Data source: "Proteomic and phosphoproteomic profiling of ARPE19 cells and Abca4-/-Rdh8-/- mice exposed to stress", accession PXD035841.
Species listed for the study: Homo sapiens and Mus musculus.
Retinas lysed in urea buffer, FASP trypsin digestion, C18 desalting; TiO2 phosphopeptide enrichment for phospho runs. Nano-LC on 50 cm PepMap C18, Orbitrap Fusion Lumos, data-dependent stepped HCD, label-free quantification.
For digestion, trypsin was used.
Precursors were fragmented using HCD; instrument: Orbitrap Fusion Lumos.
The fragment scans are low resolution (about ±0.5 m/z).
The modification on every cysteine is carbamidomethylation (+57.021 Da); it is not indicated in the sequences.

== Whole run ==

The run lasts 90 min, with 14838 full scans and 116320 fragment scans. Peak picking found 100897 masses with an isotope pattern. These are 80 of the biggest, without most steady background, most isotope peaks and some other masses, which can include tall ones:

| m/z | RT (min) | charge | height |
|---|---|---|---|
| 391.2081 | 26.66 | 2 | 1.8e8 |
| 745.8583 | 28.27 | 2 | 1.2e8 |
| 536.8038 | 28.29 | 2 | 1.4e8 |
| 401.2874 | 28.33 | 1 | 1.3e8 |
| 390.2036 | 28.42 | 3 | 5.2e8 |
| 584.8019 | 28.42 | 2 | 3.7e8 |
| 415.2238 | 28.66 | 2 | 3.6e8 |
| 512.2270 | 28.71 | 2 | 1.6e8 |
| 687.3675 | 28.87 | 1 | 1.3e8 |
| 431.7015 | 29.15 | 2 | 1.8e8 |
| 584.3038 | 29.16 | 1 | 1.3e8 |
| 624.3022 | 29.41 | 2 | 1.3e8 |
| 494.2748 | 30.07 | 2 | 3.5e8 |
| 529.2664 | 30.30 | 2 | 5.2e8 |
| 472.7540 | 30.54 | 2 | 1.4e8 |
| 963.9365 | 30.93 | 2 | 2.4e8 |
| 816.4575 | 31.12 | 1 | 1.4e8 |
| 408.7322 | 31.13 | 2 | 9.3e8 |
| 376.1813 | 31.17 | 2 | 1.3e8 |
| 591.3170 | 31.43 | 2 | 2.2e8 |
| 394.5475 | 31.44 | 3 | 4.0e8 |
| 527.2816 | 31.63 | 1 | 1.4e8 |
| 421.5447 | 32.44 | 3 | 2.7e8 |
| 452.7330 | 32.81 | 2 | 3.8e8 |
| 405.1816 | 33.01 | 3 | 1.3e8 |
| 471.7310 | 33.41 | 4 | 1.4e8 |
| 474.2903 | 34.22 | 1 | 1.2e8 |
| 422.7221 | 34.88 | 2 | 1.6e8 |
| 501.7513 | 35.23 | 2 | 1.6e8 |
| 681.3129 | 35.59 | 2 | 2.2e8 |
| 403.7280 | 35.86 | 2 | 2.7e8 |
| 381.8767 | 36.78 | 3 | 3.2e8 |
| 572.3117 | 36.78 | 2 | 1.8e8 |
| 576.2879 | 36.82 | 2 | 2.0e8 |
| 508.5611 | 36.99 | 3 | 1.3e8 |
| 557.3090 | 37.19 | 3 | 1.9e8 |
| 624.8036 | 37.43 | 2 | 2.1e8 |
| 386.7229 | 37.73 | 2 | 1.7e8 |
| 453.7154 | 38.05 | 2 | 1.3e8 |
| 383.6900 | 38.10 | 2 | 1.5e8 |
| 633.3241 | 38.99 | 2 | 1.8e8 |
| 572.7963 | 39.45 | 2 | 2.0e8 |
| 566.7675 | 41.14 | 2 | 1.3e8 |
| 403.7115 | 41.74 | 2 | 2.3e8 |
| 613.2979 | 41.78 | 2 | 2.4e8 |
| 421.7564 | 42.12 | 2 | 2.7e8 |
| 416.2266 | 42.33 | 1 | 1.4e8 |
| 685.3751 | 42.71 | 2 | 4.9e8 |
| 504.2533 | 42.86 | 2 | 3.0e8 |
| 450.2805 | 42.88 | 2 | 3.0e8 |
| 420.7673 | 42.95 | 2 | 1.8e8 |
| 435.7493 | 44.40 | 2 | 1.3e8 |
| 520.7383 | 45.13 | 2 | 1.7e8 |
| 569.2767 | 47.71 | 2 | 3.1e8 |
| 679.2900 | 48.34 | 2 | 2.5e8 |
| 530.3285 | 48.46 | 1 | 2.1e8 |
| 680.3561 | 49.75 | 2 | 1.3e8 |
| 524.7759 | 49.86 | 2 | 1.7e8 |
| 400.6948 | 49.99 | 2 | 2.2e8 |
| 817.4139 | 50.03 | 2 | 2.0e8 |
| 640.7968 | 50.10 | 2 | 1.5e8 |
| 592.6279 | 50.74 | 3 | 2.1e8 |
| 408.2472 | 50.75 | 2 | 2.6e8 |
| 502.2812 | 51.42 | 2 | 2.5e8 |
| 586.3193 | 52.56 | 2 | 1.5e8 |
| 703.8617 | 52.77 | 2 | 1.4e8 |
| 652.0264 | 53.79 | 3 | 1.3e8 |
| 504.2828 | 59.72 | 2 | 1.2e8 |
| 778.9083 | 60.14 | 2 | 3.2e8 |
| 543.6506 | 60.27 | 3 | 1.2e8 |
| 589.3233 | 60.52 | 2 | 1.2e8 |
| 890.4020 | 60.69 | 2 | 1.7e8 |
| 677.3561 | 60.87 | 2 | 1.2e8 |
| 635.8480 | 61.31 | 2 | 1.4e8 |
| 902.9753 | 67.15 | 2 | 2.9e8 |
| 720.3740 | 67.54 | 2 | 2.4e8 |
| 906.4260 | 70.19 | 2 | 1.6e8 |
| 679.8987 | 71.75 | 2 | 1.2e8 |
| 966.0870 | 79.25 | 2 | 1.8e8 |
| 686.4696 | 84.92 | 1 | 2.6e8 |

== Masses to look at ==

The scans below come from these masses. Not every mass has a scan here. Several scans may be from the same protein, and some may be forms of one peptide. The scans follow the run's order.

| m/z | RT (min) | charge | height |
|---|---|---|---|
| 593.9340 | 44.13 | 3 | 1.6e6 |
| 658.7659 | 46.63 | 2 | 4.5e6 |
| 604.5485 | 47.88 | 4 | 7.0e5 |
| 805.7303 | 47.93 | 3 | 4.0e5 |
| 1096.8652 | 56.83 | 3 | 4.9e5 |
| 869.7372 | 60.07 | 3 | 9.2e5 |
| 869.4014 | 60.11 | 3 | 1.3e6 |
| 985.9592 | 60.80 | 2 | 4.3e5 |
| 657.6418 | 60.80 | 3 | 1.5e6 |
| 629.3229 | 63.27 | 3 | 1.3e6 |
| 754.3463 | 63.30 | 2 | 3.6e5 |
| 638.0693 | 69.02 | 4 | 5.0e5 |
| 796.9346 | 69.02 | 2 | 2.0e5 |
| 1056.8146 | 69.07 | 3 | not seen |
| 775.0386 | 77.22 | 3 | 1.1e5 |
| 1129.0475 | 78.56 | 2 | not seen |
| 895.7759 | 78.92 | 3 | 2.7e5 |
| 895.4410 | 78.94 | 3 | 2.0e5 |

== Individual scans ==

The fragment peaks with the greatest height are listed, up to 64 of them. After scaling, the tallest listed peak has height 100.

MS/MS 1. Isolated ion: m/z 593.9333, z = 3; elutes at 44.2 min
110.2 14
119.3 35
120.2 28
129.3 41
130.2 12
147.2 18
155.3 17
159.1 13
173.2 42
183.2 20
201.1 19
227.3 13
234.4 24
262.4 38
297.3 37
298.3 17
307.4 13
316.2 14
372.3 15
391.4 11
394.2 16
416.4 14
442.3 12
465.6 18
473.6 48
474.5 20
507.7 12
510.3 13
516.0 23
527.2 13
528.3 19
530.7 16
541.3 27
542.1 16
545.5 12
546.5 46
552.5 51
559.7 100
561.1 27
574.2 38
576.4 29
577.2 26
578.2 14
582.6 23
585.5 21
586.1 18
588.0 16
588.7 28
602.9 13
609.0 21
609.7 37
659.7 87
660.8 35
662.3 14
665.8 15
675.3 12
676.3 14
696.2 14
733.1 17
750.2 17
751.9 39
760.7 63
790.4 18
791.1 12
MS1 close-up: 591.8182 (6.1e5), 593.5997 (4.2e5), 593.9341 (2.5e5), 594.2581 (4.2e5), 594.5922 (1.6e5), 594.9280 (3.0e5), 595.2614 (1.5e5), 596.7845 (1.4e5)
Fragment assignments: no assignments
Peptide call: unassigned

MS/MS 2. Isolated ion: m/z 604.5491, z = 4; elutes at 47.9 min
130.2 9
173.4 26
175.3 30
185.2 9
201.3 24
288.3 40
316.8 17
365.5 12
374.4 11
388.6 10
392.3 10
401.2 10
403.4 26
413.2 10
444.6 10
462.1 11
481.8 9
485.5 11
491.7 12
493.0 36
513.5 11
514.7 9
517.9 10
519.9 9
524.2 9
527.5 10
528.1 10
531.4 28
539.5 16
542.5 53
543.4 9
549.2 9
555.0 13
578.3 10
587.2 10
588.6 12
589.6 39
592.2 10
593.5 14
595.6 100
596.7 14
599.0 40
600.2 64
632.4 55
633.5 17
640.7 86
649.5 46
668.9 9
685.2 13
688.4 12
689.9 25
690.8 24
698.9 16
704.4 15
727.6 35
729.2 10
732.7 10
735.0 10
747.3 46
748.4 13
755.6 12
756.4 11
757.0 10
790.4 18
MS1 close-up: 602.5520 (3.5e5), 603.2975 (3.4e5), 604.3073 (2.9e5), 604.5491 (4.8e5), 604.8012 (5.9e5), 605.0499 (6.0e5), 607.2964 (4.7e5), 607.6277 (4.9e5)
Fragment assignments: 175.3 y1 +R, 288.3 y2 +L, 403.4 y3 +D, 531.4 y4 +Q, 632.4 y5 +T, 747.3 y6 +D, 493.0 b8(2+), 542.5 b9(2+) +V, 599.0 b10(2+) +L, 649.5 b11(2+) +T, 698.9 b12(2+) +V, 727.6 b13(2+) +G, 595.6 b17(3+), 185.2 b2-18, 640.7 b11-18(2+), 600.2 p-18(4+), 633.5 y5+i, 748.4 y6+i
Peptide call: TTACYHHLVLTVGGSADTQDLR (99%)
Source protein: Regulator of G-protein signaling 9-binding protein (Rgs9bp, Q148R9)

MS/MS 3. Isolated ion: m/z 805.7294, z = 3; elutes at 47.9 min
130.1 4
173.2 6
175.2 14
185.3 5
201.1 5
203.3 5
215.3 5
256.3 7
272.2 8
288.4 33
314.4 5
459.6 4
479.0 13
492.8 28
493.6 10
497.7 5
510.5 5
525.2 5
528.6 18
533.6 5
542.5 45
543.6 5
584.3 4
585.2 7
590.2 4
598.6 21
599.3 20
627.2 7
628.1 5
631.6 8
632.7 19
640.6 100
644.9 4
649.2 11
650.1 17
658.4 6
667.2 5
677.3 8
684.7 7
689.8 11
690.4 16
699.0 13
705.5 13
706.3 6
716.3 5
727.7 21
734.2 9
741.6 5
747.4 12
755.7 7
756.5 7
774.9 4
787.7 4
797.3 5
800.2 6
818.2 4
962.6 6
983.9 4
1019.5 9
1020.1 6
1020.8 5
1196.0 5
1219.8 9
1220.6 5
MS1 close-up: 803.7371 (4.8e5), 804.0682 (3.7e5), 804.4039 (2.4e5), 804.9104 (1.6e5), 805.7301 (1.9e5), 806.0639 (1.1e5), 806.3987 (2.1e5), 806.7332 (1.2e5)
Same neutral mass as scan 2, in a different charge state and at about the same time. Shared peaks include that scan's b10(2+), b11(2+), b12(2+), b13(2+), y1, y2, y5 and y6.
Fragment assignments: 175.2 y1 +R, 288.4 y2 +L, 632.7 y5 +TQD, 747.4 y6 +D, 962.6 y9 +GSA, 1019.5 y10 +G, 510.5 y10(2+), 1219.8 y12 +TV, 667.2 y13(2+) +L, 203.3 b2 +TT, 734.2 b6, 492.8 b8(2+) +HL, 542.5 b9(2+) +V, 599.3 b10(2+) +L, 649.2 b11(2+) +T, 699.0 b12(2+) +V, 727.7 b13(2+) +G, 256.3 b3-18, 640.6 b11-18(2+), 1220.6 y12+i
Peptide call: TTACYHHLVLTVGGSADTQDLR (99%)
Source protein: Regulator of G-protein signaling 9-binding protein (Rgs9bp, Q148R9)

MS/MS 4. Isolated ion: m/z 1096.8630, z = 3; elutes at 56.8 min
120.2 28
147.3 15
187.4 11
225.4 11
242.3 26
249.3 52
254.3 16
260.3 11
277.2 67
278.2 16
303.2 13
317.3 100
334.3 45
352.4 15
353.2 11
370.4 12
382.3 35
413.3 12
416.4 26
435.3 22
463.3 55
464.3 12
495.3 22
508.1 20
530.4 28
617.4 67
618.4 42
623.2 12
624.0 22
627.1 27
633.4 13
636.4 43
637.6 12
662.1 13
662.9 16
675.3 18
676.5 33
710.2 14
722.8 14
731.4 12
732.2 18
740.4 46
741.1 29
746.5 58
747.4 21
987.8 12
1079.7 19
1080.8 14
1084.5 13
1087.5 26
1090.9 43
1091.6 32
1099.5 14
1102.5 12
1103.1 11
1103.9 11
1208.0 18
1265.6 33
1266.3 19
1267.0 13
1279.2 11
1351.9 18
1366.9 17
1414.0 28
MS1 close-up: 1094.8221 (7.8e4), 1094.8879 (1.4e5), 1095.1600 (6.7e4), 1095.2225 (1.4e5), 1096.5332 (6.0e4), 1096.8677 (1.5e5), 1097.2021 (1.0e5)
Fragment assignments: 147.3 y1 +K, 260.3 y2 +L, 317.3 y3 +G, 416.4 y4 +V, 530.4 y5 +N, 617.4 y6 +S, 746.5 y7 +E, 1265.6 y11, 633.4 y11(2+), 1366.9 y12 +T, 1279.2 y23(2+), 1414.0 y26(2+) +PAT, 277.2 b2 +FE, 334.3 b3 +G, 463.3 b4 +E, 627.1 b12(2+), 676.5 b13(2+) +V, 740.4 b14(2+) +Q, 242.3 y2-18, 249.3 a2, 435.3 b8(2+) or a4, 1090.9 p-18(3+), 120.2 imm F, 464.3 b4+i, 747.4 y7+i
Peptide call: FEGEPATHTQPGVQLQSN[+0.9840]TYDLQESNVGLK (30%) or FEGEPATHTQPGVQLQ[+0.9840]SNTYDLQESNVGLK (25%) or FEGEPATHTQPGVQLQSNTYDLQESNVGLK selected as M+1 (25%) or FEGEPATHTQ[+0.9840]PGVQLQSNTYDLQESNVGLK (10%)
Source protein: Septin-6 (Septin6, Q9R1T4)

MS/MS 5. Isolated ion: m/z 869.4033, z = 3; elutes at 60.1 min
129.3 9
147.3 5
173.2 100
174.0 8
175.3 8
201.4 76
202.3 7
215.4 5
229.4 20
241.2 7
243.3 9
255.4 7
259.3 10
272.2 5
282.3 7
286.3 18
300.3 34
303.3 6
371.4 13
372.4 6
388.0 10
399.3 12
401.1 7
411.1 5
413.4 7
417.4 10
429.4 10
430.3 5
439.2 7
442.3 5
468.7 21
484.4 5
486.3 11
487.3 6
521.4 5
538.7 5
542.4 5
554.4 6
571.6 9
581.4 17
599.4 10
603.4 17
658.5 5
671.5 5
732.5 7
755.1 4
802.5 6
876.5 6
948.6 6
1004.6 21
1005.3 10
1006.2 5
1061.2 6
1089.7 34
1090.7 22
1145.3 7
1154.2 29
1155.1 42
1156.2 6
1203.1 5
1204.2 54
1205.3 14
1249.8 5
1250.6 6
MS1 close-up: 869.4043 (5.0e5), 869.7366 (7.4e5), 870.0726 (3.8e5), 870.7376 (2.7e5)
Fragment assignments: 175.3 y1 +R, 303.3 y2 +K, 417.4 y3 +N, 603.4 y5 +SV, 732.5 y6 +E, 876.5 y8 +GS, 1249.8 y11 +DEE, 1004.6 y17(2+), 1061.2 y18(2+) +I, 1089.7 y19(2+) +G, 1154.2 y20(2+) +E, 201.4 b2 +SI, 300.3 b3 +V, 429.4 b4 +E, 486.3 b5 +G, 599.4 b6 +I, 286.3 y2-17, 399.3 y3-18, 802.5 y7-17, 282.3 b3-18, 581.4 b6-18, 173.2 a2, 272.2 a3
Peptide call: SIVEGIIEEEEEDEEGSESVNKR (99%)
Source protein: Protein phosphatase methylesterase 1 (Ppme1, Q8BVQ5)

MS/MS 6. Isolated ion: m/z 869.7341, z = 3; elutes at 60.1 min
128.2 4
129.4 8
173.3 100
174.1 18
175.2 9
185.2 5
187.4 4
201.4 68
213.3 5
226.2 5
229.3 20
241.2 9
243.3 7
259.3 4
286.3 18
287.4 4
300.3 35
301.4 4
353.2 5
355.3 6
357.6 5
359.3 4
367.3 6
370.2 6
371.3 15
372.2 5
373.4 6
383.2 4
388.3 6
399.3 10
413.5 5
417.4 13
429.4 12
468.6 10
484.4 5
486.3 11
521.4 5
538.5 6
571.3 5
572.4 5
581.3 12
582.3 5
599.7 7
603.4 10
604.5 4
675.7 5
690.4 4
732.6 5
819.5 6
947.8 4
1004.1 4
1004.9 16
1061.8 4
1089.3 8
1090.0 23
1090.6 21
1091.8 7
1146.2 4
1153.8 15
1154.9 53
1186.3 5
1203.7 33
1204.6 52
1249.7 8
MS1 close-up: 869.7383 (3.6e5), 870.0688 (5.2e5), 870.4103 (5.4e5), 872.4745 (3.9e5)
Fragment assignments: 175.2 y1 +R, 417.4 y3 +NK, 603.4 y5 +SV, 732.6 y6 +E, 1249.7 y11, 1203.7 y21(2+), 201.4 b2 +SI, 300.3 b3 +V, 429.4 b4 +E, 486.3 b5 +G, 286.3 y2-17, 399.3 y3-18, 173.3 a2, 604.5 y5+i
Peptide call: SIVEGIIEEEEEDEEGSESVNKR selected as M+1 (35%)
Source protein: Protein phosphatase methylesterase 1 (Ppme1, Q8BVQ5), if the peptide is right

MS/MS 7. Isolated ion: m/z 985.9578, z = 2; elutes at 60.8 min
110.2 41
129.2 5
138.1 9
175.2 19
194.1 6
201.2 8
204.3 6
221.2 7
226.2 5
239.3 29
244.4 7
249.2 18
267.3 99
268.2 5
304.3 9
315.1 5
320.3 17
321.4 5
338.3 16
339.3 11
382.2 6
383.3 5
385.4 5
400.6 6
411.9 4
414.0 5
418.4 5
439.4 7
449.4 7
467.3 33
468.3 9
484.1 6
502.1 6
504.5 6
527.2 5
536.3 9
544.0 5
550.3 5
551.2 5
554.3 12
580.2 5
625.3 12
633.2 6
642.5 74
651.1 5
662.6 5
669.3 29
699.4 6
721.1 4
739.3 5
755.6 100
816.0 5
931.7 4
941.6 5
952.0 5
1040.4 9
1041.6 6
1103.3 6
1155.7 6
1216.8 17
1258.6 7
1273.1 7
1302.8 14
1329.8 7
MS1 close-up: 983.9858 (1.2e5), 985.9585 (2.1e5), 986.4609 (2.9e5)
Fragment assignments: 175.2 y1 +R, 304.3 y2 +E, 642.5 y5 +PQL, 755.6 y6 +L, 941.6 y8 +AD, 1155.7 y10 +DV, 1302.8 y11 +F, 267.3 b2 +HE, 338.3 b3 +A, 467.3 b4 +E, 554.3 b5 +S, 669.3 b6 +D, 1216.8 b11, 1329.8 b12 +L, 249.2 b2-18, 320.3 b3-18, 449.4 b4-18, 536.3 b5-18, 239.3 a2, 439.4 a4, 468.3 b4+i
Peptide call: HEAESDFDVADLPQLER (99%)
Source protein: Regulator of G-protein signaling 9-binding protein (Rgs9bp, Q148R9)

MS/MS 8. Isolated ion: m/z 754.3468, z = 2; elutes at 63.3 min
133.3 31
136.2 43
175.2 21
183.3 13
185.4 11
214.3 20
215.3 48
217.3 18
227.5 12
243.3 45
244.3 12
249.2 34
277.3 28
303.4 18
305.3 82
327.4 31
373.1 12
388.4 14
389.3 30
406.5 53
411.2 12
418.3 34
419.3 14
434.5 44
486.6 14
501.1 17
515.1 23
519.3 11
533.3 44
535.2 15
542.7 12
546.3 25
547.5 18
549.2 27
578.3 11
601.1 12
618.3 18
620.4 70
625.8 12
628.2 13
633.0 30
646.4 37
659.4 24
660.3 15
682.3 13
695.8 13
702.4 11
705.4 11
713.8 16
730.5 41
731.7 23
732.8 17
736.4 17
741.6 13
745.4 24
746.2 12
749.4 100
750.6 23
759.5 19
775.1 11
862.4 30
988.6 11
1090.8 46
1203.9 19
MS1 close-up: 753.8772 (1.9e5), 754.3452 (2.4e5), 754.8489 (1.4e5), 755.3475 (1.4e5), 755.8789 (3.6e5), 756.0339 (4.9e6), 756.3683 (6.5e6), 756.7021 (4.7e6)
Fragment assignments: 175.2 y1 +R, 303.4 y2 +Q, 434.5 y3 +M, 549.2 y4 +D, 620.4 y5 +A, 749.4 y6 +E, 862.4 y7 +L, 1090.8 y9 +DL, 1203.9 y10 +L, 682.3 y11(2+) +C, 305.3 b3 +SGC, 418.3 b4 +L, 533.3 b5 +D, 646.4 b6 +L, 759.5 b7 +L, 628.2 b6-18, 277.3 a3, 745.4 p-18(2+)
Peptide call: SGCLDLLEADMQR (99%)
Source protein: Regulator of G-protein signaling 9-binding protein (Rgs9bp, Q148R9)

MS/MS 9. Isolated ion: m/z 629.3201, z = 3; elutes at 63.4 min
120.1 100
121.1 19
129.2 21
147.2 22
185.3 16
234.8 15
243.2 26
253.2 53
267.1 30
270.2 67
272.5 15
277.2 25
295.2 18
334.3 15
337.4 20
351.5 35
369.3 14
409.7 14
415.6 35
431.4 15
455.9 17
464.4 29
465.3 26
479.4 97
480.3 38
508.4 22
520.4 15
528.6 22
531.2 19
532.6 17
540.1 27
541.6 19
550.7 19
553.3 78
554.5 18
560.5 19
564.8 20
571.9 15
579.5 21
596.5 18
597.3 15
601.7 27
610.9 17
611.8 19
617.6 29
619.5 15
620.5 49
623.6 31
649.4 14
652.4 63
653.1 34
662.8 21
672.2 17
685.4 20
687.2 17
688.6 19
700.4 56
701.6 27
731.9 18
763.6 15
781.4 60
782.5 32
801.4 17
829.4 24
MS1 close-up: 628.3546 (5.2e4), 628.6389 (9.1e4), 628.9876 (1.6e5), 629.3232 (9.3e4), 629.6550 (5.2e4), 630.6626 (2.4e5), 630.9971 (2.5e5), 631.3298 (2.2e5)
Fragment assignments: 147.2 y1 +K, 652.4 y6, 781.4 y7 +E, 270.2 b2 +IR, 553.3 b5 +PGE, 700.4 b6 +F, 829.4 b7 +E, 479.4 b8(2+) +Q, 617.6 b10(2+) +FE, 801.4 a7, 277.2 y2-17 or b5(2+), 120.1 imm F, 554.5 b5+i, 782.5 y7+i
Peptide call: IRPGEFEQFESTIGFK selected as M+1 (80%) or IRPGEFEQ[+0.9840]FESTIGFK (10%)
Source protein: Band 4.1-like protein 3 (Epb41l3, Q9WV92)

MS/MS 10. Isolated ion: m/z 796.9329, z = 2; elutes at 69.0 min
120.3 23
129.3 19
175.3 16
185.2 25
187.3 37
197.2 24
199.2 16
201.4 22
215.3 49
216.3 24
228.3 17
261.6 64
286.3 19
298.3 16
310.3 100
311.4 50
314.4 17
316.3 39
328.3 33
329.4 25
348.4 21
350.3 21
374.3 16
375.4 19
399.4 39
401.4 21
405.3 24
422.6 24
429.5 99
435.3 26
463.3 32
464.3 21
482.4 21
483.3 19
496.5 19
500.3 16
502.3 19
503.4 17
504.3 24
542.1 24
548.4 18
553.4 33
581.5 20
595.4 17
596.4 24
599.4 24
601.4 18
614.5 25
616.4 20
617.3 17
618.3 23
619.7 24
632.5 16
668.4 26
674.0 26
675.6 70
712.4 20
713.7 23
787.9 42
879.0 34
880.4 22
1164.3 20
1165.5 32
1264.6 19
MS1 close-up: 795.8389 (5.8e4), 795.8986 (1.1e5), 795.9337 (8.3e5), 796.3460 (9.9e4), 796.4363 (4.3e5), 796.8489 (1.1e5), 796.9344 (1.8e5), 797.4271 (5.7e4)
Fragment assignments: 374.3 y3 +INK, 502.3 y4 +Q, 1165.5 y11, 1264.6 y12 +V, 215.3 b2 +LT, 328.3 b3 +I, 129.3 y1-18, 599.4 y5-18, 197.2 b2-18, 310.3 b3-18, 496.5 b5-18, 187.3 a2, 399.4 a4, 787.9 p-18(2+), 120.3 imm F
Peptide call: LTIVSTVGFGDQINK selected as M+1 (45%) or LTIVSTVGFGDQ[+0.9840]INK (25%) or LTIVSTVGFGDQIN[+0.9840]K (5%)
Source protein: Septin-6 (Septin6, Q9R1T4), if the peptide is right

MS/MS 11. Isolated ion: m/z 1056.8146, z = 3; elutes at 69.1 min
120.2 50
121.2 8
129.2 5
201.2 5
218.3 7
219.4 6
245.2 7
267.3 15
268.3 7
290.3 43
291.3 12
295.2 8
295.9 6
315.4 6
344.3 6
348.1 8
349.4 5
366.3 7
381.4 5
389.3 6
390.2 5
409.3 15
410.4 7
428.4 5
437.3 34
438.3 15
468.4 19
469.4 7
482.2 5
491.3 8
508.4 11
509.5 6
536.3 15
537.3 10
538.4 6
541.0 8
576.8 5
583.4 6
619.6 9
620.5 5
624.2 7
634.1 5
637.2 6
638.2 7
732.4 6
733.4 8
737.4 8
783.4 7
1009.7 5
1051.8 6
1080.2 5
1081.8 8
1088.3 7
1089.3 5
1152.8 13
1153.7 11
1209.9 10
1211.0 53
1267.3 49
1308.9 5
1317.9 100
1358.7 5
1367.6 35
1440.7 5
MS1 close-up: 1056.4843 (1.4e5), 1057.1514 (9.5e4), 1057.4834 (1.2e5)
Fragment assignments: 218.3 y2 +AK, 381.4 y3 +Y, 468.4 y4 +S, 583.4 y5 +D, 783.4 y7 +SI, 541.0 y10(2+) +PEA, 1088.3 y19(2+), 1152.8 y20(2+) +E, 1209.9 y21(2+) +D, 1009.7 y26(3+), 290.3 b3 +AAF, 437.3 b4 +F, 536.3 b5 +V, 1081.8 b10, 1211.0 b11 +E, 129.2 y1-18, 201.2 y2-17, 619.6 b6-18, 409.3 a4, 508.4 a5, 120.2 imm F, 469.4 y4+i, 620.5 b6-18+i
Peptide call: AAFFVTLDESEQ[+0.9840]GYREEDPEASIDSYAK (55%) or AAFFVTLDESEQGYREEDPEASIDSYAK selected as M+1 (25%)
The 1 Da shift has two readings: isotope or deamidation.
Source protein: Carnitine O-palmitoyltransferase 1, liver isoform (Cpt1a, P97742)

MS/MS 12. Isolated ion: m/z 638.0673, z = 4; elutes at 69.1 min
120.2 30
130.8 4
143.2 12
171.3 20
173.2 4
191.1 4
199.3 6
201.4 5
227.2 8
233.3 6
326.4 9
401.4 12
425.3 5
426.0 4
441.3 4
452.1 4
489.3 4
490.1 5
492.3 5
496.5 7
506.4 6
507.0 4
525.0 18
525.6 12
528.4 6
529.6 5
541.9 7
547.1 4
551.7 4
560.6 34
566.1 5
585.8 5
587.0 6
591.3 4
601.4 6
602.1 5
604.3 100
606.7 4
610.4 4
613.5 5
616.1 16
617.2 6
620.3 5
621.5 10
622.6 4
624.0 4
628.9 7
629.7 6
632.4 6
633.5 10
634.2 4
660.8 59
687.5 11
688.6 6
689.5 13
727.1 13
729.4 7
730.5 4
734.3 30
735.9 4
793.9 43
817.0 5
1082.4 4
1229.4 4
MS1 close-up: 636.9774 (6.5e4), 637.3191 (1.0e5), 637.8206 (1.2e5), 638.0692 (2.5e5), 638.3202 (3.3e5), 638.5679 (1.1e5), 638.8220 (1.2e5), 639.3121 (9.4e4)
Fragment assignments: 401.4 y3 +PER, 201.4 y3(2+), 525.0 y9(2+), 560.6 y10(2+) +A, 604.3 y11(2+) +S, 660.8 y12(2+) +L, 734.3 y13(2+) +F, 689.5 y18(3+), 727.1 y19(3+) +L, 171.3 b2 +VA, 621.5 b6, 506.4 b9(2+) +DDC, 541.9 b10(2+) +A, 143.2 a2, 633.5 p-18(4+), 120.2 imm F, 622.6 b6+i
Peptide call: VASILHDDCAFLSAFGDLSKPER selected as M+1 (90%)
Source protein: Endoplasmic reticulum resident protein 44 (Erp44, Q9D1Q6)

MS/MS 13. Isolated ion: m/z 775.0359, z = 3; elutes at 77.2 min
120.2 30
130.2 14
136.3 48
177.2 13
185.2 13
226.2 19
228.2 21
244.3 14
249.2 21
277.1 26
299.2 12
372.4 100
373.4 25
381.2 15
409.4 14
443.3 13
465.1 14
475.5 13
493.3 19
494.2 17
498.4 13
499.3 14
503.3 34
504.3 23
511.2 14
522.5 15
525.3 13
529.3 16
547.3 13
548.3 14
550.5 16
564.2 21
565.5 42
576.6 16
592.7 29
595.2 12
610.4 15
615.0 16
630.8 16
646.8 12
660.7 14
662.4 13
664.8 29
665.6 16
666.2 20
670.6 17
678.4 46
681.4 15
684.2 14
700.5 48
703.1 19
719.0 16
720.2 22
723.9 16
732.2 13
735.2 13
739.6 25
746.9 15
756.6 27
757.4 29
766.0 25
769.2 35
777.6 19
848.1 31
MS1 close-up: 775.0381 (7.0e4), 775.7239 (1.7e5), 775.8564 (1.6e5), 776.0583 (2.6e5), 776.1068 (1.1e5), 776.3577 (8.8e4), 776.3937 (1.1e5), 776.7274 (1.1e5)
Fragment assignments: 372.4 y3 +PQK, 503.3 y4 +M, 277.1 b2 +EF, 511.2 b4 +SF, 610.4 b5 +V, 493.3 b4-18, 249.2 a2, 769.2 p-18(3+), 120.2 imm F, 136.3 imm Y, 373.4 y3+i
Peptide call: EFSFVQLSDAYSTGSSLMPQK selected as M+1 (25%)
Source protein: Argininosuccinate lyase (Asl, Q91YI0), if the peptide is right

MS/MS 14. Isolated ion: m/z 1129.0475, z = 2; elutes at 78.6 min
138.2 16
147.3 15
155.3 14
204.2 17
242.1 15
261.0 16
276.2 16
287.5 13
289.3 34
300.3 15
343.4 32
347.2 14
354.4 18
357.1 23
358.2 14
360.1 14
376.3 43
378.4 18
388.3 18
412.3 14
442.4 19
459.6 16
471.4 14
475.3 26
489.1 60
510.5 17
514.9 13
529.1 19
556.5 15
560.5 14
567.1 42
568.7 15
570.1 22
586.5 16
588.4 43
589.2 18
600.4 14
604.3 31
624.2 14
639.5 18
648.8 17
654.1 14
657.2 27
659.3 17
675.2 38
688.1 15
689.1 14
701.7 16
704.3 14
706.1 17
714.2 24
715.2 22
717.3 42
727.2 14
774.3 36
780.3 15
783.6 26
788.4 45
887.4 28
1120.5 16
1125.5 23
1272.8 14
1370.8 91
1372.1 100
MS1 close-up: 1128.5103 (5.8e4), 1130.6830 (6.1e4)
Fragment assignments: 147.3 y1 +K, 567.1 y4 +SWF, 714.2 y5 +F, 1370.8 y11, 489.1 b4, 588.4 b5 +V, 717.3 b6 +E, 788.4 b7 +A, 887.4 b8 +V, 276.2 y2-18, 471.4 b4-18, 589.2 b5+i
Peptide call: ISCQVEAVPSEELTFSWFK (90%)
Source protein: MAM domain-containing glycosylphosphatidylinositol anchor protein 2 (Mdga2, P60755)

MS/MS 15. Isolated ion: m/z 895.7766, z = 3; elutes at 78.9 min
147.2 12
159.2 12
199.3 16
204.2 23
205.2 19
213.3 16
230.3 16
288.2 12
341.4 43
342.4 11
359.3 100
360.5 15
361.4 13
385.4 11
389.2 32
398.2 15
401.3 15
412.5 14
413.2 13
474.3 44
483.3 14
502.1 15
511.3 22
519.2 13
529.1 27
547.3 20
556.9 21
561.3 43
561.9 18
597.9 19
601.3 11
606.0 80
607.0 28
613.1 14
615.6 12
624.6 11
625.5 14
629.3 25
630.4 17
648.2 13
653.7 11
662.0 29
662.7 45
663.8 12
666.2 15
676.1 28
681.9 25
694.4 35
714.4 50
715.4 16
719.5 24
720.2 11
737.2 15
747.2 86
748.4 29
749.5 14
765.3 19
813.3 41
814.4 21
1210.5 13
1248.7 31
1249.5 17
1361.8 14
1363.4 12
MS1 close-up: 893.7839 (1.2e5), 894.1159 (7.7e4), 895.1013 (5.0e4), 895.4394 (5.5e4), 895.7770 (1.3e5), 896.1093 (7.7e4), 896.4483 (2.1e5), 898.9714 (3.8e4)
Fragment assignments: 147.2 y1 +K, 359.3 y3 +PD, 474.3 y4 +D, 561.3 y5 +S, 747.2 y6 +W, 1248.7 y10, 1361.8 y11 +L, 401.3 b3 +IMR, 714.4 b6 +PTD, 813.3 b7 +V, 1210.5 b11, 606.0 b11(2+), 662.7 b12(2+) +L, 159.2 imm W, 360.5 y3+i, 715.4 b6+i, 748.4 y6+i, 814.4 b7+i, 1249.5 y10+i
Peptide call: IMRPTDVPDQGLLCDLLWSDPDK selected as M+1 (90%)
Source protein: Serine/threonine-protein phosphatase PP1-alpha catalytic subunit (Ppp1ca, P62137) (or a close relative)

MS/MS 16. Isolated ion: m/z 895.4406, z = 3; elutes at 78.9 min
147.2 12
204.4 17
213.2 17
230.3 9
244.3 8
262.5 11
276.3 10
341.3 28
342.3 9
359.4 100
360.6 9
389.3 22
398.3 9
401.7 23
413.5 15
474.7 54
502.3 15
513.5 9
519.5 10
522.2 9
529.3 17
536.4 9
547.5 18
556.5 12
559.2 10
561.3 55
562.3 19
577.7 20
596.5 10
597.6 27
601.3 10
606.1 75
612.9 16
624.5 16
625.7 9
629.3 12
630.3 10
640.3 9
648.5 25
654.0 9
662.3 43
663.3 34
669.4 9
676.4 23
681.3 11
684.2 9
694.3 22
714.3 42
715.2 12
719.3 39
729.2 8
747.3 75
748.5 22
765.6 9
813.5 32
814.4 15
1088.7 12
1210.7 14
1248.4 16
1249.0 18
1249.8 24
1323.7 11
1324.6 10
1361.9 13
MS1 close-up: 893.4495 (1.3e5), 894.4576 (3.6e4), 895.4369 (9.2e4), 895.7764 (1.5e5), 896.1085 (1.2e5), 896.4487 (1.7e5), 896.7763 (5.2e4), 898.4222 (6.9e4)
Fragment assignments: 147.2 y1 +K, 359.4 y3 +PD, 561.3 y5 +SD, 747.3 y6 +W, 1088.7 y9 +DLL, 1361.9 y11 +LC, 681.3 y11(2+), 714.3 b6, 813.5 b7 +V, 513.5 b9(2+) +PD, 577.7 b10(2+) +Q, 1210.7 b11 +G, 606.1 b11(2+), 1323.7 b12 +L, 662.3 b12(2+), 719.3 b13(2+) +L, 244.3 y2-18, 341.3 y3-18, 562.3 y5+i, 715.2 b6+i, 748.5 y6+i, 814.4 b7+i, 1324.6 b12+i
Peptide call: IMRPTDVPDQGLLCDLLWSDPDK (99%)
Source protein: Serine/threonine-protein phosphatase PP1-alpha catalytic subunit (Ppp1ca, P62137) (or a close relative)

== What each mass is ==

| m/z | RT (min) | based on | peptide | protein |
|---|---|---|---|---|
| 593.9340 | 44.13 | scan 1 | unassigned | - |
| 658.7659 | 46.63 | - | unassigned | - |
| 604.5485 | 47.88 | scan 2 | TTACYHHLVLTVGGSADTQDLR | Rgs9bp |
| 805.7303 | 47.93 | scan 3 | TTACYHHLVLTVGGSADTQDLR | Rgs9bp |
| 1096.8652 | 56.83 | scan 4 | FEGEPATHTQPGVQLQSN[+0.9840]TYDLQESNVGLK (modification uncertain) | Septin6 |
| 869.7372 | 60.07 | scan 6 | SIVEGIIEEEEEDEEGSESVNKR selected as M+1 (only a guess) | Ppme1, if the peptide is right |
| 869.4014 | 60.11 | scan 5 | SIVEGIIEEEEEDEEGSESVNKR | Ppme1 |
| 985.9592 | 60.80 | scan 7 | HEAESDFDVADLPQLER | Rgs9bp |
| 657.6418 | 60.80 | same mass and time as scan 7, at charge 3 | HEAESDFDVADLPQLER | Rgs9bp |
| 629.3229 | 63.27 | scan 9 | IRPGEFEQFESTIGFK selected as M+1 (modification uncertain) | Epb41l3 |
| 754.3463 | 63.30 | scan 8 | SGCLDLLEADMQR | Rgs9bp |
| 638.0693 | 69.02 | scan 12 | VASILHDDCAFLSAFGDLSKPER selected as M+1 | Erp44 |
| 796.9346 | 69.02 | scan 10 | LTIVSTVGFGDQINK selected as M+1 (only a guess) | Septin6, if the peptide is right |
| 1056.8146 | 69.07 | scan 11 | AAFFVTLDESEQ[+0.9840]GYREEDPEASIDSYAK (uncertain) | Cpt1a |
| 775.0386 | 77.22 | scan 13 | EFSFVQLSDAYSTGSSLMPQK selected as M+1 (only a guess) | Asl, if the peptide is right |
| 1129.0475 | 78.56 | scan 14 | ISCQVEAVPSEELTFSWFK | Mdga2 |
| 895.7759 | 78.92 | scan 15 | IMRPTDVPDQGLLCDLLWSDPDK selected as M+1 | Ppp1ca (or a close relative) |
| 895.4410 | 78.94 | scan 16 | IMRPTDVPDQGLLCDLLWSDPDK | Ppp1ca (or a close relative) |

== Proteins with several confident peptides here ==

- Scans 2, 3, 7 and 8: 3 peptides of Regulator of G-protein signaling 9-binding protein (Rgs9bp, Q148R9). These scans cover residues 16-37, 83-95 and 136-152 of its 237 residues.